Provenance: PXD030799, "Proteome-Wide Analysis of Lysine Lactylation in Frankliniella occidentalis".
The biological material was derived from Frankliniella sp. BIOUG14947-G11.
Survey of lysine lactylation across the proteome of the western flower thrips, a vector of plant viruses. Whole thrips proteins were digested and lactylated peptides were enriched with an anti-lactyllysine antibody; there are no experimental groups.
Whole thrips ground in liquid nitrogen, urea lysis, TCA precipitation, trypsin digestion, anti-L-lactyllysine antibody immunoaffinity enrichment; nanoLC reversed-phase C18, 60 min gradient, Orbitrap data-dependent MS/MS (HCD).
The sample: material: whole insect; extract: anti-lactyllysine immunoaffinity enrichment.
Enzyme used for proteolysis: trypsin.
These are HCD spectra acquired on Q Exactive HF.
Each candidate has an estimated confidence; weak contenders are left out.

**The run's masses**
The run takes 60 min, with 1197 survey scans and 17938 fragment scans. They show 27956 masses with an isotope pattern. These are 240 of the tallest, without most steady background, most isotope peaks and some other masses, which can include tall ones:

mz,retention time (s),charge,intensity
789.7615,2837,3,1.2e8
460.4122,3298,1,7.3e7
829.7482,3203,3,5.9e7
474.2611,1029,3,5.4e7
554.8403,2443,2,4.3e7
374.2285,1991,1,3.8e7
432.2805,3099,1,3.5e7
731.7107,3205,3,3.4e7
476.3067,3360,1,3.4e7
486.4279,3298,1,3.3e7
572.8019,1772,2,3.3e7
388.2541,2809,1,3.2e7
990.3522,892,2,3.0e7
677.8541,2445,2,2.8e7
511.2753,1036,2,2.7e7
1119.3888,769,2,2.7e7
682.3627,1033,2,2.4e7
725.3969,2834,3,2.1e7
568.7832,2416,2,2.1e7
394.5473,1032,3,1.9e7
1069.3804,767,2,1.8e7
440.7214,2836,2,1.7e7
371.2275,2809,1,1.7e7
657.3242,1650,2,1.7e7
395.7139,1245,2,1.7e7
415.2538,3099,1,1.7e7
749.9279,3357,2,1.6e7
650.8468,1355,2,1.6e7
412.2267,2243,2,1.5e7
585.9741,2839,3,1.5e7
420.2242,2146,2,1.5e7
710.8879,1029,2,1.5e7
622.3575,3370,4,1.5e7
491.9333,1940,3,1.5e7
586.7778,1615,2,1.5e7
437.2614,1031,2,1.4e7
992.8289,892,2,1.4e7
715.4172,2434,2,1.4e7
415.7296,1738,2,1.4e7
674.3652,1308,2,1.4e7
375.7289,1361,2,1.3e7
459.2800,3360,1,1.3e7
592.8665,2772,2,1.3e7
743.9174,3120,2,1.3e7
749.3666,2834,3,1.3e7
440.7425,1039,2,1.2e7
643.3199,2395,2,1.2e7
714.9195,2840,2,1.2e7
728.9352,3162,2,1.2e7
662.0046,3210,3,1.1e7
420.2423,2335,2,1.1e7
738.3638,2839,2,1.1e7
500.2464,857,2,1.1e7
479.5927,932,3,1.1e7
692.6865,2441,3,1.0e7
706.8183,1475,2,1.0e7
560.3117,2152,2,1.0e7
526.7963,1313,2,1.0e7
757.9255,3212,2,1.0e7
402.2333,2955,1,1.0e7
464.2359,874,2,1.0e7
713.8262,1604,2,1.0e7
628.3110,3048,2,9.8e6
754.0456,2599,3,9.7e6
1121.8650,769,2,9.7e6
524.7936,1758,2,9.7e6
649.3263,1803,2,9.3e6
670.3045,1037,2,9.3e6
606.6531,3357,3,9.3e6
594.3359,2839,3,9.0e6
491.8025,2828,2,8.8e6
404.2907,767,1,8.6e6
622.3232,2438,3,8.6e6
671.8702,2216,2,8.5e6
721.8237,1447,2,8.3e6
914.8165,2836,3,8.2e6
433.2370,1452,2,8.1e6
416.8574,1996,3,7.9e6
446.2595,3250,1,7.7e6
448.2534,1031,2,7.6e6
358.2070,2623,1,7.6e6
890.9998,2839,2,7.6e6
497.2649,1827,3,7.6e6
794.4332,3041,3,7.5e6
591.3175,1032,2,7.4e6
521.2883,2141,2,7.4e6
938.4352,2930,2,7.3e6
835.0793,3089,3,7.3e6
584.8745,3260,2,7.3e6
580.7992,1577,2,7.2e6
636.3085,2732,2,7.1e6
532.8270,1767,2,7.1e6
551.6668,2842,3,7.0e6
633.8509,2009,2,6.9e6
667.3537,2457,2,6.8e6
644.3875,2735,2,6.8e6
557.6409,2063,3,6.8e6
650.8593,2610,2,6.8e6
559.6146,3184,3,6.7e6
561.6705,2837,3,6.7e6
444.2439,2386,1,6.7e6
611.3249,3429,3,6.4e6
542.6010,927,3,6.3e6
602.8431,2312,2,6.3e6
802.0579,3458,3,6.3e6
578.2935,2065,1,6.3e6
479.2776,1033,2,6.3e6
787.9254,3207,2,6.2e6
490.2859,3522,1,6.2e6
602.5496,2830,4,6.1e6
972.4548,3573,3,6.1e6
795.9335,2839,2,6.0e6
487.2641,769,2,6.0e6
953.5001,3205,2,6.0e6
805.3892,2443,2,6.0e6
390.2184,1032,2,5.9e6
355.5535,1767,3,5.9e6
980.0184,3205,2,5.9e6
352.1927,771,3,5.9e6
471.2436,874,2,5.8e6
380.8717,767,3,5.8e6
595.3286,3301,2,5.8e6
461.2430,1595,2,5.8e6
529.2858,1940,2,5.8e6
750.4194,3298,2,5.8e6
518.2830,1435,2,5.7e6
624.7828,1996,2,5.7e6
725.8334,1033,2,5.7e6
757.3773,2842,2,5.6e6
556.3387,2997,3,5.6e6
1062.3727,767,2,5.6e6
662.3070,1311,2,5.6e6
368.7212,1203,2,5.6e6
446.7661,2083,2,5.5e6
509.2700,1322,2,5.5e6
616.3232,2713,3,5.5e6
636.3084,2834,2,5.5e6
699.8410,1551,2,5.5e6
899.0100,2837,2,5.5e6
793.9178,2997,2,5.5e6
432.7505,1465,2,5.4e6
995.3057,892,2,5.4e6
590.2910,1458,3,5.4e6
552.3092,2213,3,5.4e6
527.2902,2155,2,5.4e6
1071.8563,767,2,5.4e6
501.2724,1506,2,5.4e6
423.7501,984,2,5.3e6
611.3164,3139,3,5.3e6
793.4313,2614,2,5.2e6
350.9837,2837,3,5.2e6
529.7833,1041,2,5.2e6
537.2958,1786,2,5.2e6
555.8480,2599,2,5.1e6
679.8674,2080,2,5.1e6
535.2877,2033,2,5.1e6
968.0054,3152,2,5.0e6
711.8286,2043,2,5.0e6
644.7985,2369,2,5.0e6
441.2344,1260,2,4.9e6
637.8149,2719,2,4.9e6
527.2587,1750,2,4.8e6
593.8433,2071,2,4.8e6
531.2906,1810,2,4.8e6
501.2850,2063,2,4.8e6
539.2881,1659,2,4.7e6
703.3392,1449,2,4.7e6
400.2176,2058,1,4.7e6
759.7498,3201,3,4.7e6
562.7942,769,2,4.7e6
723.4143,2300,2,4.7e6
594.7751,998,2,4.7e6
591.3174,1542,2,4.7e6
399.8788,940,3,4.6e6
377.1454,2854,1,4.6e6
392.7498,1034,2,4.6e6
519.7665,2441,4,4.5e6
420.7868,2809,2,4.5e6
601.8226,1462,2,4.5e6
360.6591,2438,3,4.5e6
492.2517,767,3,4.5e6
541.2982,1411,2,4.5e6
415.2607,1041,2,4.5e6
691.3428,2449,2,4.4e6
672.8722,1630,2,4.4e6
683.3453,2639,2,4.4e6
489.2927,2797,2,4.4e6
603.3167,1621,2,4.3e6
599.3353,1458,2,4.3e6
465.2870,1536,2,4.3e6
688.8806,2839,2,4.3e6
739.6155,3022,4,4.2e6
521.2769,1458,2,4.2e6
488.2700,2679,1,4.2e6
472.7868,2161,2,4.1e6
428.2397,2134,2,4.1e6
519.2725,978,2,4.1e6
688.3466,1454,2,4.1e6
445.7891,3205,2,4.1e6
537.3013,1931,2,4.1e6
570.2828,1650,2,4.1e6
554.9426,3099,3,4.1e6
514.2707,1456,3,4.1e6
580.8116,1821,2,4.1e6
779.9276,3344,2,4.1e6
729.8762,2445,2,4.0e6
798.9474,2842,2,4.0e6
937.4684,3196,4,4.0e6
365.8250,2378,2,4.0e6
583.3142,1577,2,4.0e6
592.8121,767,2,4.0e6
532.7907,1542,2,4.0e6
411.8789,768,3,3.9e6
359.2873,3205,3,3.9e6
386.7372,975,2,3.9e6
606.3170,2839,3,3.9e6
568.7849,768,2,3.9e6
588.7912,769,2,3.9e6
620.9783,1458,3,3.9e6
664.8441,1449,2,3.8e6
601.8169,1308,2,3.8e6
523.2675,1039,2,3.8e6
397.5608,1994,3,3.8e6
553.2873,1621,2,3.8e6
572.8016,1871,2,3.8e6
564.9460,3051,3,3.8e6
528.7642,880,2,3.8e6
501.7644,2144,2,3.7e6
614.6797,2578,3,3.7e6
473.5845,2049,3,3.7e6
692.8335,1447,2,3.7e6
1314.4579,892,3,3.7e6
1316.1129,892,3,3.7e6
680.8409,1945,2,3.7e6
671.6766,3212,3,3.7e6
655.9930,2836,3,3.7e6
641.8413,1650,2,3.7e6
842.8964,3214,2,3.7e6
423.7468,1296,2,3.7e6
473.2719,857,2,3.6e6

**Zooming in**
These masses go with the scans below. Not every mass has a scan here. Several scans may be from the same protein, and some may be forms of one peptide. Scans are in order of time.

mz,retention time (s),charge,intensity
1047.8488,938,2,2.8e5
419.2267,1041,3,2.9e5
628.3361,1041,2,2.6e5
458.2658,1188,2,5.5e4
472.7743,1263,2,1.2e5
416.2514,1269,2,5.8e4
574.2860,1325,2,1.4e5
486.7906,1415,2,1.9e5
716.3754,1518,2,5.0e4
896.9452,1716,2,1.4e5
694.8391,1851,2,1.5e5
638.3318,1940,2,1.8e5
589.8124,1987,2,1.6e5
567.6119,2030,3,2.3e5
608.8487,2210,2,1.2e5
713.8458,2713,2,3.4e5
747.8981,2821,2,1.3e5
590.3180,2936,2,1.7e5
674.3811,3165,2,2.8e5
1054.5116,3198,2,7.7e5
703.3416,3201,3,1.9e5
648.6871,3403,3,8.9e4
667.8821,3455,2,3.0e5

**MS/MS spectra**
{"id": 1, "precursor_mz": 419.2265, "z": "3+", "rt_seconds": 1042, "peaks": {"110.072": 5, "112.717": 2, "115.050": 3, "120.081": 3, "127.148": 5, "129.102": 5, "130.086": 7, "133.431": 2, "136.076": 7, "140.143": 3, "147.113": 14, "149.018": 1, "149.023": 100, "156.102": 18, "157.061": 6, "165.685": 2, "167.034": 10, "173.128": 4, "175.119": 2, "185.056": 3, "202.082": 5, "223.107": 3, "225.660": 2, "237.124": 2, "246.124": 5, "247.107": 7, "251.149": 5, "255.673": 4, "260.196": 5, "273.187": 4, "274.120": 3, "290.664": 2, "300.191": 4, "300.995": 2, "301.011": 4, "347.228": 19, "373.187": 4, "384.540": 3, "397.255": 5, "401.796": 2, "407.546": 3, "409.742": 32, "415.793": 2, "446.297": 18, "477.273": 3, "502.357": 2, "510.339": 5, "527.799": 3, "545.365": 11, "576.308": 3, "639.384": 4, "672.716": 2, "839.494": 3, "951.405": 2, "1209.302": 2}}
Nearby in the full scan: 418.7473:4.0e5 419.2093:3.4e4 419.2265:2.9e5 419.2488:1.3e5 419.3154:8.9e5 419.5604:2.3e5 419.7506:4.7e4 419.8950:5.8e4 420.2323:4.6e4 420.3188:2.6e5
Marked peaks: 147.113 [y1+ +K], 260.196 [y2+ +I], 397.255 [y3+ +H], 510.339 [y4+ +I], 255.673 [y4++], 639.384 [y5+ +E], 839.494 [y6+ +K[Lactyl]], 477.273 [y7++ +N], 527.799 [y8++ +T], 202.082 [b2+ +SN], 129.102 [y1-H2O+], 130.086 [y1-NH3+], 576.308 [y9-NH3++], 185.056 [b2-NH3+], 110.072 [imm. H]
Matches:
1. SNTNK[Lactyl]EIHIK	90%

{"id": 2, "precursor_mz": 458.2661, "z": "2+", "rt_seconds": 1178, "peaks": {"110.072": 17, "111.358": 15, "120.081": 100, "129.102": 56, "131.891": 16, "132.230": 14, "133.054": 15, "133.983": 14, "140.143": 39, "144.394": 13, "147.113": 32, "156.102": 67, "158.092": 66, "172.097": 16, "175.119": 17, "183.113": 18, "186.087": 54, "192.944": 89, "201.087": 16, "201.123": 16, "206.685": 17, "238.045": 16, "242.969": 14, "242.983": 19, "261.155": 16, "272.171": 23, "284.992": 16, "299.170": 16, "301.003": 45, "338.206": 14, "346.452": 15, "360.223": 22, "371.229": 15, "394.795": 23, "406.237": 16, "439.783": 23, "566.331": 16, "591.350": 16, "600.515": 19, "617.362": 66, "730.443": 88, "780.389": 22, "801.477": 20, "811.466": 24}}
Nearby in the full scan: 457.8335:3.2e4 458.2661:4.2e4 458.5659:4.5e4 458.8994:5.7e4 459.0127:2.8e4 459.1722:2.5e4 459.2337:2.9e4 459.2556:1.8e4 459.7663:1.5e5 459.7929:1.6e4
Marked peaks: 147.113 [y1+ +K], 261.155 [y2+ +N], 360.223 [y3+ +V], 617.362 [y5+ +GK[Lactyl]], 730.443 [y6+ +L], 801.477 [y7+ +A], 186.087 [b2+ +NA], 299.170 [b3+ +L], 129.102 [y1-H2O+], 158.092 [a2+], 371.229 [internal LGK[Lactyl]]
Matches:
1. NALGK[Lactyl]VNK	90%

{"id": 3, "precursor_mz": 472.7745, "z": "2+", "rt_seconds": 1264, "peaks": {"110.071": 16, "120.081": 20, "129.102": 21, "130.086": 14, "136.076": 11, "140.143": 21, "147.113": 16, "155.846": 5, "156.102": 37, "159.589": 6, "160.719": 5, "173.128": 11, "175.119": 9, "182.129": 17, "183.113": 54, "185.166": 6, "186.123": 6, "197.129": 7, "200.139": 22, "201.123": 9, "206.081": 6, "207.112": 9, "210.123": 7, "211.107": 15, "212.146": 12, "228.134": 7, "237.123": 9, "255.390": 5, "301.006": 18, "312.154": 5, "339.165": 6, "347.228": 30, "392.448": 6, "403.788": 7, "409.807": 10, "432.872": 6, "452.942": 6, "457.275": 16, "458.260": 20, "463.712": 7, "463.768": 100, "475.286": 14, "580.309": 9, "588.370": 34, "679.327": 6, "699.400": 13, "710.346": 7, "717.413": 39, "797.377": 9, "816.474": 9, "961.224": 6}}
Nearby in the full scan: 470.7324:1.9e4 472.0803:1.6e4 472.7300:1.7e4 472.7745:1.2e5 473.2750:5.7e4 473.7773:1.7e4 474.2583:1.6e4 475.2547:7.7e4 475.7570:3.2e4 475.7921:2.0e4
Marked peaks: 147.113 [y1+ +K], 347.228 [y2+ +K[Lactyl]], 475.286 [y3+ +Q], 588.370 [y4+ +L], 717.413 [y5+ +E], 816.474 [y6+ +V], 228.134 [b2+ +QV], 129.102 [y1-H2O+], 130.086 [y1-NH3+], 457.275 [y3-H2O+], 458.260 [y3-NH3+], 699.400 [y5-H2O+], 210.123 [b2-H2O+], 211.107 [b2-NH3+], 339.165 [b3-H2O+], 580.309 [b5-H2O+], 200.139 [a2+], 463.768 [precursor-H2O++]
Matches:
1. QVELQK[Lactyl]K	90%

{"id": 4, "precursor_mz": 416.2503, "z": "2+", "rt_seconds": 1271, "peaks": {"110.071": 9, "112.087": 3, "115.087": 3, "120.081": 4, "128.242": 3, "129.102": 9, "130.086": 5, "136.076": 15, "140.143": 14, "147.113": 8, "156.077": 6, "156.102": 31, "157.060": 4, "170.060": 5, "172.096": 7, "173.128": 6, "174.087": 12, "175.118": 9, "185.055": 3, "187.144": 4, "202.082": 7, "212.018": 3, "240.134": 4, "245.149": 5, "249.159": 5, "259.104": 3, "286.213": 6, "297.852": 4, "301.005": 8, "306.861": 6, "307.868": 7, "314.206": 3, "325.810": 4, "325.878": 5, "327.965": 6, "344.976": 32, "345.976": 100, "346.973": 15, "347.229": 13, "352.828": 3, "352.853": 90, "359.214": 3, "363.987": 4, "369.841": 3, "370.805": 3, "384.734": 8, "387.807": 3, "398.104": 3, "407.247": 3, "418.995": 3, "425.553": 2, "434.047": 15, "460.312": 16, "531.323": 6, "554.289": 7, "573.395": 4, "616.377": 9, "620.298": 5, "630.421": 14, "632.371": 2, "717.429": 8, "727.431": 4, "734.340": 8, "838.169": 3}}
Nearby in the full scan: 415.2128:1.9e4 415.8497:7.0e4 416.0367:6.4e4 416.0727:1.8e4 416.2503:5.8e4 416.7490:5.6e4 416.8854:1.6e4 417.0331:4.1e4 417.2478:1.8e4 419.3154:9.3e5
Marked peaks: 147.113 [y1+ +K], 347.229 [y2+ +K[Lactyl]], 460.312 [y3+ +L], 573.395 [y4+ +L], 630.421 [y5+ +G], 202.082 [b2+ +NS], 259.104 [b3+ +G], 129.102 [y1-H2O+], 130.086 [y1-NH3+], 185.055 [b2-NH3+], 174.087 [a2+], 407.247 [precursor-H2O++]
Matches:
1. NSGLLK[Lactyl]K	40%

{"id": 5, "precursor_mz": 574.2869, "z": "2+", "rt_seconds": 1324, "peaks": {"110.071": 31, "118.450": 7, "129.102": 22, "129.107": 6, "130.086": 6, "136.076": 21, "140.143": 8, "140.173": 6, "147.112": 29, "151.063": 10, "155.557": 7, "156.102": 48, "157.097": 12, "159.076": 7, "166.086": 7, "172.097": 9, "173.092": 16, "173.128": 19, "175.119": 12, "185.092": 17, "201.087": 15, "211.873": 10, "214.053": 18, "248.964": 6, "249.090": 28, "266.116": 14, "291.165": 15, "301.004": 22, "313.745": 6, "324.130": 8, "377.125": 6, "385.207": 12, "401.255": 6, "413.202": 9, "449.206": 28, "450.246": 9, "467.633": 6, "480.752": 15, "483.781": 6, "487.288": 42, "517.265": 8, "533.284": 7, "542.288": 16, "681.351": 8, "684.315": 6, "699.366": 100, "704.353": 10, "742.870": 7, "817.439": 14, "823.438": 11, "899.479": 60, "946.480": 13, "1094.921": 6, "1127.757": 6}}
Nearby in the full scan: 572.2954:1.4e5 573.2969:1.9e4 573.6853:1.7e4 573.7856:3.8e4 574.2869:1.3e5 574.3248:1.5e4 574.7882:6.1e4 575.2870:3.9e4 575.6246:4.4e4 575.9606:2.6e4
Marked peaks: 147.112 [y1+ +K], 291.165 [y3+ +GS], 487.288 [y5+ +PV], 699.366 [y7+ +PD], 899.479 [y8+ +K[Lactyl]], 450.246 [y8++], 249.090 [b2+ +TM[Oxidation]], 449.206 [b3+ +K[Lactyl]], 129.102 [y1-H2O+], 130.086 [y1-NH3+], 681.351 [y7-H2O+], 185.092 [b2-CH4SO+], 385.207 [b3-CH4SO+], 542.288 [precursor-CH4SO++], 413.202 [internal K[Lactyl]PD]
Matches:
1. TM[Oxidation]K[Lactyl]PDPVGSK	90%

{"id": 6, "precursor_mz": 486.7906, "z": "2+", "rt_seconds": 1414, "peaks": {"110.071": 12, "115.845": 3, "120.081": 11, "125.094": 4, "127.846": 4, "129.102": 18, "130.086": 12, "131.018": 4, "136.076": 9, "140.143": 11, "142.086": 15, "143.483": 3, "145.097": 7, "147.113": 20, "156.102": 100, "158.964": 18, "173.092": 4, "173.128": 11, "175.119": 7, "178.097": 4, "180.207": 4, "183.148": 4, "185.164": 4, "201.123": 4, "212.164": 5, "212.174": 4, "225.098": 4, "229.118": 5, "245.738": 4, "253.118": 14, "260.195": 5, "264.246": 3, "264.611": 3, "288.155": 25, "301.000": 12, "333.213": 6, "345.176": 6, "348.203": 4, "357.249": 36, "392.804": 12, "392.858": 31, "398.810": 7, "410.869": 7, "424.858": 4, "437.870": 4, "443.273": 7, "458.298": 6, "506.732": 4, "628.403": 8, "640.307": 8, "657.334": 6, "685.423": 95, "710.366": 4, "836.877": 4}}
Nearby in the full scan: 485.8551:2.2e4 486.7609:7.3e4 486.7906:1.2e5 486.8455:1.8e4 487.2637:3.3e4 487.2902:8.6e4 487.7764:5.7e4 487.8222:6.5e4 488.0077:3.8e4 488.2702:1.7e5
Marked peaks: 147.113 [y1+ +K], 260.195 [y2+ +I], 357.249 [y3+ +P], 458.298 [y4+ +T], 628.403 [y6+ +AV], 685.423 [y7+ +G], 443.273 [y8++ +K[Lactyl]], 288.155 [b2+ +SK[Lactyl]], 345.176 [b3+ +G], 129.102 [y1-H2O+], 130.086 [y1-NH3+]
Matches:
1. SK[Lactyl]GAVTPIK	90%

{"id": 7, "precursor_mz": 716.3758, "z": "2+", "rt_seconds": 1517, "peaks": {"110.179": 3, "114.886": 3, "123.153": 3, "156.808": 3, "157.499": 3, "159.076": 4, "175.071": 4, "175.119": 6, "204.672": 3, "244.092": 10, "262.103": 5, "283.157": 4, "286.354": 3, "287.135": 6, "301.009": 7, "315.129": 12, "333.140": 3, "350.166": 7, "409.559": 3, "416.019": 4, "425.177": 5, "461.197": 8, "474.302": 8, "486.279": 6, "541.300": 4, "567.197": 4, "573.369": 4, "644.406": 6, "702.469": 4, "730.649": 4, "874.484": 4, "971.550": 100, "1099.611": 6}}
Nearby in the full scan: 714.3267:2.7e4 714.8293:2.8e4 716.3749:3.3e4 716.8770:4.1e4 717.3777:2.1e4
Marked peaks: 175.119 [y1+ +R], 474.302 [y3+ +VK[Lactyl]], 573.369 [y4+ +V], 644.406 [y5+ +A], 971.550 [y8+ +PET], 486.279 [y8++], 1099.611 [y9+ +Q], 175.071 [b2+ +SS], 262.103 [b3+ +S], 333.140 [b4+ +A], 461.197 [b5+ +Q], 541.300 [y9-H2O++], 244.092 [b3-H2O+], 315.129 [b4-H2O+], 159.076 [internal SA], 287.135 [internal SAQ]
Matches:
1. SSSAQPETAVVK[Lactyl]R	90%

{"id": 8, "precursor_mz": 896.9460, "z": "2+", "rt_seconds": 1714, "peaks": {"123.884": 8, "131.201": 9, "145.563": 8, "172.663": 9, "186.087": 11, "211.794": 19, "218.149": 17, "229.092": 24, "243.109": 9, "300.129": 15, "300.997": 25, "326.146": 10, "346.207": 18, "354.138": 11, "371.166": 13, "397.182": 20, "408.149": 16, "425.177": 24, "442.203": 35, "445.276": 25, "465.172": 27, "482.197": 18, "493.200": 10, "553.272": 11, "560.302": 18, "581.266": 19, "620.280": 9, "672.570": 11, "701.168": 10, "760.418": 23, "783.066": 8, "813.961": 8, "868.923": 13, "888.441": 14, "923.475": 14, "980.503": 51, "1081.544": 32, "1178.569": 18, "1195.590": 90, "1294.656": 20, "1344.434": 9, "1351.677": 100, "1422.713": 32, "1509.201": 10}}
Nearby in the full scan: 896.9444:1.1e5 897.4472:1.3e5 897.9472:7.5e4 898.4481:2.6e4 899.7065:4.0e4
Marked peaks: 218.149 [y2+ +AK], 346.207 [y3+ +Q], 445.276 [y4+ +V], 560.302 [y5+ +D], 760.418 [y6+ +K[Lactyl]], 923.475 [y7+ +Y], 980.503 [y8+ +G], 1081.544 [y9+ +T], 1195.590 [y10+ +N], 1294.656 [y11+ +V], 1351.677 [y12+ +G], 1422.713 [y13+ +A], 371.166 [b4+], 442.203 [b5+ +A], 1178.569 [y10-NH3+], 354.138 [b4-NH3+], 425.177 [b5-NH3+], 482.197 [b6-NH3+], 581.266 [b7-NH3+], 186.087 [internal AN], 229.092 [internal NN], 243.109 [internal NAG], 300.129 [internal ANN]
Matches:
1. AANNAGVNTGYK[Lactyl]DVQAK	90%

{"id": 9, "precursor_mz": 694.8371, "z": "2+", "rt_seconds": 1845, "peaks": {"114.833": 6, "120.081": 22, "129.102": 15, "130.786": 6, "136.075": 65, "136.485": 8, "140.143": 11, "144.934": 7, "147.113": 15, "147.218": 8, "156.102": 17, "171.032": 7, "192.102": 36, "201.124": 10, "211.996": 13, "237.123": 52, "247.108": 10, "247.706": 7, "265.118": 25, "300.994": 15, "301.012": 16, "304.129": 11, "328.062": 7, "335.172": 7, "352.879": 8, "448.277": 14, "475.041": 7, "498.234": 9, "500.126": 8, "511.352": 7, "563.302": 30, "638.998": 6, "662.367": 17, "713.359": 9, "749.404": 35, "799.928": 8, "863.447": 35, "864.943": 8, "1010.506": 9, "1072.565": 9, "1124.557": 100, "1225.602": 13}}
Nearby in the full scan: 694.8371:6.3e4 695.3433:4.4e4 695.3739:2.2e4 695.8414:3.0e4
Marked peaks: 147.113 [y1+ +K], 448.277 [y3+ +K[Lactyl]T], 563.302 [y4+ +D], 662.367 [y5+ +V], 749.404 [y6+ +S], 863.447 [y7+ +N], 1010.506 [y8+ +F], 1124.557 [y10+ +GG], 1225.602 [y11+ +T], 265.118 [b2+ +YT], 129.102 [y1-H2O+], 247.108 [b2-H2O+], 304.129 [b3-H2O+], 237.123 [a2+], 120.081 [imm. F], 136.075 [imm. Y]
Matches:
1. YTGGFNSVDK[Lactyl]TK	90%

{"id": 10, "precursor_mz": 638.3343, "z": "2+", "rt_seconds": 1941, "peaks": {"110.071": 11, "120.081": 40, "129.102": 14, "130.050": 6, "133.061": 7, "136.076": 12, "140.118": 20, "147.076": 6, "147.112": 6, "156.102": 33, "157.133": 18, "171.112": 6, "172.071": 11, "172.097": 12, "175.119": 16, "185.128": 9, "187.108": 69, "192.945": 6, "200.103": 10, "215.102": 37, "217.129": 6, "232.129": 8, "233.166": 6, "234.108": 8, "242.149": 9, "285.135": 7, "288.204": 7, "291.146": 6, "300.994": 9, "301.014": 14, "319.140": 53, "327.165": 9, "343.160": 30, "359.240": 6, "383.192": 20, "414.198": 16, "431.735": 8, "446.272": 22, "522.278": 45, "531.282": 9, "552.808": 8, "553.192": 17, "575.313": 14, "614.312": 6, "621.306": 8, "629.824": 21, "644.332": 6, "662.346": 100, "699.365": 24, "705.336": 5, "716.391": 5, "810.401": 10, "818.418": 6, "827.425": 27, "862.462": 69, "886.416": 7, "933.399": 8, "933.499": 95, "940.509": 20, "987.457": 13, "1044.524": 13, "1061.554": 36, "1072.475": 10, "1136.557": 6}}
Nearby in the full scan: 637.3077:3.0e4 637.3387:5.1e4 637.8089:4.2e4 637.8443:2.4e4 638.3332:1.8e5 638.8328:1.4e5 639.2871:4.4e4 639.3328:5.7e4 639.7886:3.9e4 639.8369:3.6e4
Marked peaks: 175.119 [y1+ +R], 288.204 [y2+ +L], 359.240 [y3+ +A], 446.272 [y4+ +S], 575.313 [y5+ +E], 662.346 [y6+ +S], 862.462 [y7+ +K[Lactyl]], 431.735 [y7++], 933.499 [y8+ +A], 1061.554 [y9+ +Q], 531.282 [y9++], 215.102 [b2+ +DV], 343.160 [b3+ +Q], 414.198 [b4+ +A], 614.312 [b5+ +K[Lactyl]], 644.332 [y6-H2O+], 1044.524 [y9-NH3+], 522.278 [y9-H2O++], 187.108 [a2+], 157.133 [internal AL-CO], 185.128 [internal AL], 200.103 [internal QA]
Matches:
1. DVQAK[Lactyl]SESALR	90%

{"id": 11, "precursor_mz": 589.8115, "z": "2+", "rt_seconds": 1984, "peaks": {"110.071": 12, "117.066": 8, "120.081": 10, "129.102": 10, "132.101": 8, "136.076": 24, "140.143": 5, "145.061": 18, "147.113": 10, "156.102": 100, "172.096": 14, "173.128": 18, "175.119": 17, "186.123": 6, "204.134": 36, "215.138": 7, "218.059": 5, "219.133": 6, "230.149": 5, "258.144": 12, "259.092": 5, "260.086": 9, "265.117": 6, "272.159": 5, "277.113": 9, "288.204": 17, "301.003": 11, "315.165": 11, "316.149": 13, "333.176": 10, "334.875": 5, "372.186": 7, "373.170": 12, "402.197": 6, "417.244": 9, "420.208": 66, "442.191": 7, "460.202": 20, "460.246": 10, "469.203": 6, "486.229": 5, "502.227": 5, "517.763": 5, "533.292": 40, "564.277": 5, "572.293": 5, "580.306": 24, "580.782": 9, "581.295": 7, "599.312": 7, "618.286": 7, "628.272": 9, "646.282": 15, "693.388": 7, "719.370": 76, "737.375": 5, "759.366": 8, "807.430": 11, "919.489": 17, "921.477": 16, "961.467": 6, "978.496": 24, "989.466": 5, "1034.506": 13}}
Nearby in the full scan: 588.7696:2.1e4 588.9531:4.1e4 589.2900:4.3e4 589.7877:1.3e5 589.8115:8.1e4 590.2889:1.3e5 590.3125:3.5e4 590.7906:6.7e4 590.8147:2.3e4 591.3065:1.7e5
Marked peaks: 175.119 [y1+ +R], 288.204 [y2+ +I], 417.244 [y3+ +E], 580.306 [y4+ +Y], 693.388 [y5+ +I], 807.430 [y6+ +N], 921.477 [y7+ +N], 978.496 [y8+ +G], 258.144 [b2+ +K[Lactyl]G], 372.186 [b3+ +N], 486.229 [b4+ +N], 599.312 [b5+ +I], 961.467 [y8-NH3+], 469.203 [b4-NH3+], 173.128 [a1+], 230.149 [a2+], 581.295 [precursor-NH3++], 136.076 [imm. Y]
Matches:
1. K[Lactyl]GNNIYEIR	90%

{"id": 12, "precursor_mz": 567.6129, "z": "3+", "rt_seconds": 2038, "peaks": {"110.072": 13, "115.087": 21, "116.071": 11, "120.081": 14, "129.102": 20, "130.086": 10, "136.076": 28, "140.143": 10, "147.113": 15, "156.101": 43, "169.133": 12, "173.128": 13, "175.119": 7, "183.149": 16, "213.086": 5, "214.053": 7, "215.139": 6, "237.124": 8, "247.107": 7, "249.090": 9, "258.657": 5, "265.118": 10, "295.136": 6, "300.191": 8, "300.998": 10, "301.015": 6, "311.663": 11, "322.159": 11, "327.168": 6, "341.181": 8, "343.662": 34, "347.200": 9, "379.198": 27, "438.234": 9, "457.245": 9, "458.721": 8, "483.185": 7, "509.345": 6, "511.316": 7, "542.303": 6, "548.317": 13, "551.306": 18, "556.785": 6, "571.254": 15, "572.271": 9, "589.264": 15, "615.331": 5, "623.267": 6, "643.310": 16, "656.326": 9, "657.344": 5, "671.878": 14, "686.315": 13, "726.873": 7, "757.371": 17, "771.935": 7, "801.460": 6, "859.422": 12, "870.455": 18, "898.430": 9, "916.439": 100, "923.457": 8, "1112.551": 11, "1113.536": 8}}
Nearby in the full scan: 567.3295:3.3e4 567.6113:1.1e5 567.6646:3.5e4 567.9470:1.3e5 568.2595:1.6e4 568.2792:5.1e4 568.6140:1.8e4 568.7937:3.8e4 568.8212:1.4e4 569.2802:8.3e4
Compared with scan 5, this peptide measures about 553.26 Da heavier. Recurring here: that scan's b2+ and y1+. Shifted by that mass, divided by the ion's charge: that scan's y8++ to 726.873 (y12++ here).
Marked peaks: 147.113 [y1+ +K], 457.245 [y3+ +YF], 572.271 [y4+ +D], 859.422 [y6+ +SK[Lactyl]], 916.439 [y7+ +G], 458.721 [y7++], 1112.551 [y9+ +PV], 556.785 [y9++], 726.873 [y12++ +KPD], 249.090 [b2+ +TM[Oxidation]], 589.264 [b5+ +KPD], 295.136 [b5++], 686.315 [b6+ +P], 343.662 [b6++], 129.102 [y1-H2O+], 130.086 [y1-NH3+], 898.430 [y7-H2O+], 571.254 [b5-H2O+], 341.181 [internal KPD], 438.234 [internal KPDP], 656.326 [internal PVGSK[Lactyl]D], 120.081 [imm. F], 136.076 [imm. Y]
Matches:
1. TM[Oxidation]KPDPVGSK[Lactyl]DYFK	90%

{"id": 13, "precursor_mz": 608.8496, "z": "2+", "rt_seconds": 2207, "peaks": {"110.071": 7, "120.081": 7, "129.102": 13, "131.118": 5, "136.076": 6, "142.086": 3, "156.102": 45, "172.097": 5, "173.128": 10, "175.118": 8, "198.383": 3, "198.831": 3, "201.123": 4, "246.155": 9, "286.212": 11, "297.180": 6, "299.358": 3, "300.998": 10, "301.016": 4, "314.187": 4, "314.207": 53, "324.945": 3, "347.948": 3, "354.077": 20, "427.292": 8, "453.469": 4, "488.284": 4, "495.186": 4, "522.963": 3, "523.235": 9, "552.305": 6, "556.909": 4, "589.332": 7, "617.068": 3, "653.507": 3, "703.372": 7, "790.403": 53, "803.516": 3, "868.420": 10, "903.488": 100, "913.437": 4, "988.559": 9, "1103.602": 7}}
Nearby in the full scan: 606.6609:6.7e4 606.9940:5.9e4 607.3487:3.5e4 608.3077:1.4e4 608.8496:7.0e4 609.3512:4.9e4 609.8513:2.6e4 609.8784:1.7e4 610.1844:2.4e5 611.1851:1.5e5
Marked peaks: 175.118 [y1+ +R], 246.155 [y2+ +A], 488.284 [y4+ +LE], 589.332 [y5+ +T], 703.372 [y6+ +N], 790.403 [y7+ +S], 903.488 [y8+ +I], 1103.602 [y9+ +K[Lactyl]], 552.305 [y9++], 314.207 [b2+ +IK[Lactyl]], 427.292 [b3+ +I], 297.180 [b2-NH3+], 286.212 [a2+], 173.128 [internal IS-CO], 201.123 [internal IS]
Matches:
1. IK[Lactyl]ISNTLEAR	90%

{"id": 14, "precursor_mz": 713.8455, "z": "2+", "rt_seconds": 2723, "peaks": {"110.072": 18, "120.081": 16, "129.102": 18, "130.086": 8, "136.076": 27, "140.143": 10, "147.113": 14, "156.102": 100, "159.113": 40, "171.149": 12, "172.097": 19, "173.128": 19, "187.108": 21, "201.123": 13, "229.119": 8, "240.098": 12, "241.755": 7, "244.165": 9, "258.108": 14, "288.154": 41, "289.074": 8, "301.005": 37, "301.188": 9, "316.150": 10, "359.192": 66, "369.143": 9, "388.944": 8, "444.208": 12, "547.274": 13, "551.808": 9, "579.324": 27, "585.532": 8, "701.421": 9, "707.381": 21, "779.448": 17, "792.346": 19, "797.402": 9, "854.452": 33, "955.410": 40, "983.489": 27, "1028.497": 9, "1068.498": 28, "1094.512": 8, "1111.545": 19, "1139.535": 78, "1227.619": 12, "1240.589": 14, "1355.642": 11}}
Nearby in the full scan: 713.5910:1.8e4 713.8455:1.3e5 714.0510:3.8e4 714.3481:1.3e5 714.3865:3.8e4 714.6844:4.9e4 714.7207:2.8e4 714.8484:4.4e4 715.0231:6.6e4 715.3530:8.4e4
Marked peaks: 579.324 [y4+], 707.381 [y5+ +Q], 854.452 [y6+ +F], 983.489 [y7+ +E], 1111.545 [y8+ +Q], 1240.589 [y9+ +E], 187.108 [b2+ +SV], 316.150 [b3+ +E], 444.208 [b4+ +Q], 547.274 [y8-H2O++], 159.113 [a2+], 288.154 [a3+], 120.081 [imm. F]
Matches:
1. SVEQEFQGFK[Lactyl]R	90%

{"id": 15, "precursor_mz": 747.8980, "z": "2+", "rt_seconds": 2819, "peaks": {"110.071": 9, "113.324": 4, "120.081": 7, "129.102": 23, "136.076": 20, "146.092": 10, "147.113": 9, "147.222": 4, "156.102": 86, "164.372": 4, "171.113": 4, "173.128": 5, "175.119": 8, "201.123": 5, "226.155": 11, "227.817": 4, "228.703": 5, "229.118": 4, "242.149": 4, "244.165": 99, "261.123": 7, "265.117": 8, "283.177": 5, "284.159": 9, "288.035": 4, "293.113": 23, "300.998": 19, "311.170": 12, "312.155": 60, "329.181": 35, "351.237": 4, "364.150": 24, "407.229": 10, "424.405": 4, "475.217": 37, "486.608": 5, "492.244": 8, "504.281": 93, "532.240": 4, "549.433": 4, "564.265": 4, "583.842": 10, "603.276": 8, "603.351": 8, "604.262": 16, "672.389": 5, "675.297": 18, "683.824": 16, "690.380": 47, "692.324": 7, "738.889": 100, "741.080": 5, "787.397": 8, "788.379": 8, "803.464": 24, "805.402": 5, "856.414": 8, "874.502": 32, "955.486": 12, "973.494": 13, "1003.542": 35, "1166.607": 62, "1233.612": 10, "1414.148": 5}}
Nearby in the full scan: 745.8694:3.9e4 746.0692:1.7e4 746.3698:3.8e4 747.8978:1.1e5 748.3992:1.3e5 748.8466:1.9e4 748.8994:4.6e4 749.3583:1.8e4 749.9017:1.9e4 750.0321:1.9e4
Marked peaks: 147.113 [y1+ +K], 244.165 [y2+ +P], 407.229 [y3+ +Y], 504.281 [y4+ +P], 603.351 [y5+ +V], 690.380 [y6+ +S], 803.464 [y7+ +I], 874.502 [y8+ +A], 1003.542 [y9+ +E], 1166.607 [y10+ +Y], 329.181 [b2+ +QK[Lactyl]], 492.244 [b3+ +Y], 692.324 [b5+ +EA], 805.402 [b6+ +I], 129.102 [y1-H2O+], 226.155 [y2-H2O+], 311.170 [b2-H2O+], 312.155 [b2-NH3+], 475.217 [b3-NH3+], 603.276 [b4-H2O+], 604.262 [b4-NH3+], 675.297 [b5-NH3+], 787.397 [b6-H2O+], 788.379 [b6-NH3+], 973.494 [b8-H2O+], 1233.612 [b10-H2O+], 738.889 [precursor-H2O++], 173.128 [internal IS-CO], 201.123 [internal IS], 261.123 [internal PY], 265.117 [internal YE-CO], 284.159 [internal SVP], 293.113 [internal YE], 364.150 [internal YEA], 564.265 [internal K[Lactyl]YEA], 136.076 [imm. Y]
Matches:
1. QK[Lactyl]YEAISVPYPK	90%

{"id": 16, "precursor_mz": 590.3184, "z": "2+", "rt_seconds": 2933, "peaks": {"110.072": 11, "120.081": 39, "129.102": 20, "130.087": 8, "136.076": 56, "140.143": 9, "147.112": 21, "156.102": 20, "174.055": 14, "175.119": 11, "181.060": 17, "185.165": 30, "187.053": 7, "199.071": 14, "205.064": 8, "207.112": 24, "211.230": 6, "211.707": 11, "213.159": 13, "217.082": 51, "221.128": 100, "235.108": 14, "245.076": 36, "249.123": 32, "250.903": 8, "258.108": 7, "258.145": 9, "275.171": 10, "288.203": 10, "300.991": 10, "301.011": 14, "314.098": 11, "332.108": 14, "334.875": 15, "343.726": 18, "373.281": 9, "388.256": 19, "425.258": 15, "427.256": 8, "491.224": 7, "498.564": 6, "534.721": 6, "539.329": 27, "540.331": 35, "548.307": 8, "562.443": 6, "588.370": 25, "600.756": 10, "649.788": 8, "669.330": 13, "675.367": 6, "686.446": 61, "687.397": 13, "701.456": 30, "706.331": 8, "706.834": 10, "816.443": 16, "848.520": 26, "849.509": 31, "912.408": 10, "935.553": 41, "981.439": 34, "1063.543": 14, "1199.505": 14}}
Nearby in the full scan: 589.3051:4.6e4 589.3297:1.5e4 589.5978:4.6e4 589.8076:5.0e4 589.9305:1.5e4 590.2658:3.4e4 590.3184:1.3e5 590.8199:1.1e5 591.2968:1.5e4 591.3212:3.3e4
Marked peaks: 147.112 [y1+ +K], 275.171 [y2+ +Q], 388.256 [y3+ +L], 588.370 [y4+ +K[Lactyl]], 701.456 [y5+ +L], 848.520 [y6+ +F], 935.553 [y7+ +S], 245.076 [b2+ +DE], 332.108 [b3+ +S], 129.102 [y1-H2O+], 130.087 [y1-NH3+], 258.145 [y2-NH3+], 314.098 [b3-H2O+], 217.082 [a2+], 548.307 [internal SFLK[Lactyl]], 120.081 [imm. F]
Matches:
1. DESFLK[Lactyl]LQK	90%

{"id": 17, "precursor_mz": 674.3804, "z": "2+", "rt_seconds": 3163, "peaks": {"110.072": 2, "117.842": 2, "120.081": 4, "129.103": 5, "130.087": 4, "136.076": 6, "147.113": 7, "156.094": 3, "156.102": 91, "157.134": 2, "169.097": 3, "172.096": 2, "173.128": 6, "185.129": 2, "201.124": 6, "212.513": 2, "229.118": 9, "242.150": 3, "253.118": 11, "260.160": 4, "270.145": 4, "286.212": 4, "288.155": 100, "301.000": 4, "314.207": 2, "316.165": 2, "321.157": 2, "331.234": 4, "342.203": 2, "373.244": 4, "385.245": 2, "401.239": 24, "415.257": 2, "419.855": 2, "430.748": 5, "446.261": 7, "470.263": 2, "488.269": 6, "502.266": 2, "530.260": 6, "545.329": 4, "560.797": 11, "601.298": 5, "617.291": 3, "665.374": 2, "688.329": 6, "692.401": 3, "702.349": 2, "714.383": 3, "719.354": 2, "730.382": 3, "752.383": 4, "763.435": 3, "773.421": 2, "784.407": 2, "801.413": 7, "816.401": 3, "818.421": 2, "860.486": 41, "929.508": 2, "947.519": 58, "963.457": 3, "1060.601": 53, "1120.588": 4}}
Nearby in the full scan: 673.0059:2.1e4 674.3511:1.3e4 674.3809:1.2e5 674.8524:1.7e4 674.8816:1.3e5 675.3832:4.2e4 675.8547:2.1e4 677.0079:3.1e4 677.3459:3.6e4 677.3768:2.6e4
Marked peaks: 147.113 [y1+ +K], 331.234 [y3+ +AI], 446.261 [y4+ +D], 545.329 [y5+ +V], 692.401 [y6+ +F], 763.435 [y7+ +A], 860.486 [y8+ +P], 430.748 [y8++], 947.519 [y9+ +S], 1060.601 [y10+ +I], 288.155 [b2+ +SK[Lactyl]], 401.239 [b3+ +I], 488.269 [b4+ +S], 129.103 [y1-H2O+], 130.087 [y1-NH3+], 314.207 [y3-NH3+], 929.508 [y9-H2O+], 270.145 [b2-H2O+], 470.263 [b4-H2O+], 260.160 [a2+], 373.244 [a3+], 665.374 [precursor-H2O++], 157.134 [internal AI-CO], 169.097 [internal PA], 173.128 [internal IS-CO], 185.129 [internal AI], 201.124 [internal IS], 316.165 [internal PAF], 530.260 [internal PAFVD], 601.298 [internal PAFVDA], 120.081 [imm. F]
Matches:
1. SK[Lactyl]ISPAFVDAIK	50%
2. SK[Lactyl]LSPAFVDAIK	40%

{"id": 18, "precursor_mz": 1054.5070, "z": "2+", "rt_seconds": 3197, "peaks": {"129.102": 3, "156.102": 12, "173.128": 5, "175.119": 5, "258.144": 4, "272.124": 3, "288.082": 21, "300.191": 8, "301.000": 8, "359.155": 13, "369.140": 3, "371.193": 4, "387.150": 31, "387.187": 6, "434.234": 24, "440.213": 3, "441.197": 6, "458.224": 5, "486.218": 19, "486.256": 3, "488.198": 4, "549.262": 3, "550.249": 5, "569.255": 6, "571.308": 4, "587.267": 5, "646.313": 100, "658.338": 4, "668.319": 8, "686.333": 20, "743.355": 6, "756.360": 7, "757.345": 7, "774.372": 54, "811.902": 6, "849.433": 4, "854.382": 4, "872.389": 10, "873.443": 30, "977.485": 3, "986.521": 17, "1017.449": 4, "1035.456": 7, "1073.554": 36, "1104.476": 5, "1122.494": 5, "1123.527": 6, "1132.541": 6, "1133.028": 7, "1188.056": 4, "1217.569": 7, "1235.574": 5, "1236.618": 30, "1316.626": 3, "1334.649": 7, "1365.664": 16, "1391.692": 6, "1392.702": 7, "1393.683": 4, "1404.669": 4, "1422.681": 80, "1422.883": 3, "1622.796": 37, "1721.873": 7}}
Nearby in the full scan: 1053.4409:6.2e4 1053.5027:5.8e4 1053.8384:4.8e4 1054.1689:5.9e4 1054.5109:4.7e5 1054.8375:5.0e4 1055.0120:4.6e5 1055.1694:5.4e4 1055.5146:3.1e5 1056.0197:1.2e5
Marked peaks: 175.119 [y1+ +R], 434.234 [y4+ +GTT], 549.262 [y5+ +D], 646.313 [y6+ +P], 774.372 [y7+ +Q], 873.443 [y8+ +V], 986.521 [y9+ +L], 1073.554 [y10+ +S], 1236.618 [y11+ +Y], 1365.664 [y12+ +E], 1422.681 [y13+ +G], 1622.796 [y14+ +K[Lactyl]], 811.902 [y14++], 1721.873 [y15+ +V], 288.082 [b3+ +DGD], 387.150 [b4+ +V], 486.218 [b5+ +V], 686.333 [b6+ +K[Lactyl]], 743.355 [b7+ +G], 872.389 [b8+ +E], 1035.456 [b9+ +Y], 1122.494 [b10+ +S], 1235.574 [b11+ +L], 1334.649 [b12+ +V], 756.360 [y7-H2O+], 757.345 [y7-NH3+], 1404.669 [y13-H2O+], 369.140 [b4-H2O+], 668.319 [b6-H2O+], 854.382 [b8-H2O+], 1017.449 [b9-H2O+], 1104.476 [b10-H2O+], 1217.569 [b11-H2O+], 1316.626 [b12-H2O+], 359.155 [a4+], 458.224 [a5+], 658.338 [a6+], 258.144 [internal K[Lactyl]G], 272.124 [internal GDV], 300.191 [internal VK[Lactyl]], 371.193 [internal GDVV], 387.187 [internal K[Lactyl]GE], 440.213 [internal VQPD], 486.256 [internal VK[Lactyl]GE], 550.249 [internal K[Lactyl]GEY]
Matches:
1. DGDVVK[Lactyl]GEYSLVQPDGTTR	90%

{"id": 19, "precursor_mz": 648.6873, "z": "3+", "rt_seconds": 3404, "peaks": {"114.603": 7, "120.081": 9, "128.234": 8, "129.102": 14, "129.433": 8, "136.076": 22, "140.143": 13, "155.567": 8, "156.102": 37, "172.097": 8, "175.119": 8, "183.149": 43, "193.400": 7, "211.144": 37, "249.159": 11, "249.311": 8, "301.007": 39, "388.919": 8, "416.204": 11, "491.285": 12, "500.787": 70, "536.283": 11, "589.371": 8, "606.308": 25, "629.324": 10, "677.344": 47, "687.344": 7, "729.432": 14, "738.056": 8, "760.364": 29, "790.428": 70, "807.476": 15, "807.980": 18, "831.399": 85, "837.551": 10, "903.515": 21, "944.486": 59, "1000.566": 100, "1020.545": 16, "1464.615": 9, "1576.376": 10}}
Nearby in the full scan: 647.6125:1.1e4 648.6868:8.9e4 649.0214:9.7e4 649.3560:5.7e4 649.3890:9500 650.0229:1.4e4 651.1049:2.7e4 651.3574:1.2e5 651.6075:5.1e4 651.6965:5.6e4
Marked peaks: 491.285 [y4+], 606.308 [y5+ +D], 677.344 [y6+ +A], 790.428 [y7+ +L], 903.515 [y8+ +L], 1000.566 [y9+ +P], 500.787 [y9++], 629.324 [b7+], 760.364 [b8+ +M], 831.399 [b9+ +A], 416.204 [b9++], 944.486 [b10+ +I], 129.102 [y1-H2O+], 183.149 [internal IP-CO], 211.144 [internal IP]
Matches:
1. KEGGLGSMAIPLLADK[Lactyl]SGK	85%

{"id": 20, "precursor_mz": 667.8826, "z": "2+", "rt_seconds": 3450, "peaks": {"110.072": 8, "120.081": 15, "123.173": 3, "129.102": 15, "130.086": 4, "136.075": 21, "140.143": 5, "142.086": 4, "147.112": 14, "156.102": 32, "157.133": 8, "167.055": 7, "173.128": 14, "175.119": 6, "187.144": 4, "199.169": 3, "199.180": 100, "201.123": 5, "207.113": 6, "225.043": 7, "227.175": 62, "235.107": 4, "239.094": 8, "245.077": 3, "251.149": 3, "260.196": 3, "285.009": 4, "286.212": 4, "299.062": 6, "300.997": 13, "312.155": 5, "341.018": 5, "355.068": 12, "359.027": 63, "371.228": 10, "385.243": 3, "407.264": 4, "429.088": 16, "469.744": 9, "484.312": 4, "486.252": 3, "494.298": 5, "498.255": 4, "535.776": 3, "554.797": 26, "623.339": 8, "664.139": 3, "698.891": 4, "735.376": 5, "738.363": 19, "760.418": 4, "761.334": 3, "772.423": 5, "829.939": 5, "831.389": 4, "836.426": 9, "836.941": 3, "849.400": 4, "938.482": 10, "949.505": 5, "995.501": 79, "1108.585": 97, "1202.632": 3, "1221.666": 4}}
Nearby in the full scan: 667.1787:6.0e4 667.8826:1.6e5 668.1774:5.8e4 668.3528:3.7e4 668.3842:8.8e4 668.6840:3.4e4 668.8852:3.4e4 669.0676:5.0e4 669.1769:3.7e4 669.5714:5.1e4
Marked peaks: 147.112 [y1+ +K], 260.196 [y2+ +L], 407.264 [y3+ +F], 494.298 [y4+ +S], 623.339 [y5+ +E], 738.363 [y6+ +D], 938.482 [y7+ +K[Lactyl]], 469.744 [y7++], 995.501 [y8+ +G], 498.255 [y8++], 1108.585 [y9+ +L], 554.797 [y9++], 1221.666 [y10+ +I], 227.175 [b2+ +LI], 129.102 [y1-H2O+], 130.086 [y1-NH3+], 199.180 [a2+], 207.113 [internal SF-CO], 235.107 [internal SF], 245.077 [internal DE], 371.228 [internal LGK[Lactyl]], 484.312 [internal ILGK[Lactyl]], 486.252 [internal LGK[Lactyl]D], 120.081 [imm. F]
Matches:
1. LILGK[Lactyl]DESFLK	90%

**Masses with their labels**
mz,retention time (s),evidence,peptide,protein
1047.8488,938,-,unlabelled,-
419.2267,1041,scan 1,SNTNK[Lactyl]EIHIK,V-type proton ATPase subunit E (A0A6J1TL16)
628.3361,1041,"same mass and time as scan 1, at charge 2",SNTNK[Lactyl]EIHIK,V-type proton ATPase subunit E (A0A6J1TL16)
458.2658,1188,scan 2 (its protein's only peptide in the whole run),NALGK[Lactyl]VNK,"Malonate--CoA ligase ACSF3, mitochondrial (A0A6J1S6Y1) (rests on one peptide)"
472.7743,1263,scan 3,QVELQK[Lactyl]K,V-type proton ATPase subunit E (A0A6J1TL16)
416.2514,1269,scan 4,NSGLLK[Lactyl]K (only a guess),"UTP--glucose-1-phosphate uridylyltransferase (A0A9C6U836), if the peptide is right"
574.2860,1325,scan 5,TM[Oxidation]K[Lactyl]PDPVGSK,thioredoxin-dependent peroxiredoxin (A0A6J1TKC8)
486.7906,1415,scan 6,SK[Lactyl]GAVTPIK,Cysteine protease CP10 (Q95VQ3)
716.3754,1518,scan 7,SSSAQPETAVVK[Lactyl]R,"Probable NADH dehydrogenase [ubiquinone] iron-sulfur protein 7, mitochondrial (A0A6J1SD37)"
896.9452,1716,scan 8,AANNAGVNTGYK[Lactyl]DVQAK,Cysteine protease CP10 (Q95VQ3)
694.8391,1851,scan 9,YTGGFNSVDK[Lactyl]TK,Protein NipSnap (A0A6J1S7V7)
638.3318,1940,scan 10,DVQAK[Lactyl]SESALR,Cysteine protease CP10 (Q95VQ3)
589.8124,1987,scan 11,K[Lactyl]GNNIYEIR,Protein NipSnap (A0A6J1S7V7)
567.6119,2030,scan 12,TM[Oxidation]KPDPVGSK[Lactyl]DYFK,thioredoxin-dependent peroxiredoxin (A0A6J1TKC8)
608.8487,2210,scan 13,IK[Lactyl]ISNTLEAR,V-type proton ATPase subunit E (A0A6J1TL16)
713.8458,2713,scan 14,SVEQEFQGFK[Lactyl]R,UTP--glucose-1-phosphate uridylyltransferase (A0A9C6U836)
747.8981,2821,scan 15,QK[Lactyl]YEAISVPYPK,"ATP synthase subunit d, mitochondrial (A0A6J1RVI9)"
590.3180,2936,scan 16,DESFLK[Lactyl]LQK,Protein NipSnap (A0A6J1S7V7)
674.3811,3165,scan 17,SK[Lactyl]ISPAFVDAIK (I or L uncertain),"ATP synthase subunit d, mitochondrial (A0A6J1RVI9)"
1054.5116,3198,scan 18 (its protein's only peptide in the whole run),DGDVVK[Lactyl]GEYSLVQPDGTTR,Cuticle protein 8-like (A0A6J1SD24) (rests on one peptide)
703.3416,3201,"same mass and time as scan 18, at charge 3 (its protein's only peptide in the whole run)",DGDVVK[Lactyl]GEYSLVQPDGTTR,Cuticle protein 8-like (A0A6J1SD24) (rests on one peptide)
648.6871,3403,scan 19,KEGGLGSMAIPLLADK[Lactyl]SGK,thioredoxin-dependent peroxiredoxin (A0A6J1TKC8)
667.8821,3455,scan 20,LILGK[Lactyl]DESFLK,Protein NipSnap (A0A6J1S7V7)

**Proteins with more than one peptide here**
- Scans 1, 3 and 13: 3 peptides of V-type proton ATPase subunit E (LOC113218069, A0A6J1TL16, Frankliniella occidentalis). These scans cover residues 63-69, 157-166 and 190-199 of its 226 residues.
- Scans 5, 12 and 19: 3 peptides of thioredoxin-dependent peroxiredoxin (LOC113218034, A0A6J1TKC8, Frankliniella occidentalis). These scans cover residues 90-108 and 180-193 of its 196 residues.
- Scans 6, 8 and 10: 3 peptides of Cysteine protease CP10 (Q95VQ3, Frankliniella occidentalis). These scans cover residues 124-132 and 218-240 of its 334 residues.
- Scans 9, 11, 16 and 20: 4 peptides of Protein NipSnap (LOC113205748, A0A6J1S7V7, Frankliniella occidentalis). These scans cover residues 124-149 and 176-184 of its 280 residues.
- Scans 15 and 17: 2 peptides of ATP synthase subunit d, mitochondrial (LOC113202696, A0A6J1RVI9, Frankliniella occidentalis). These scans cover residues 62-85 of its 185 residues.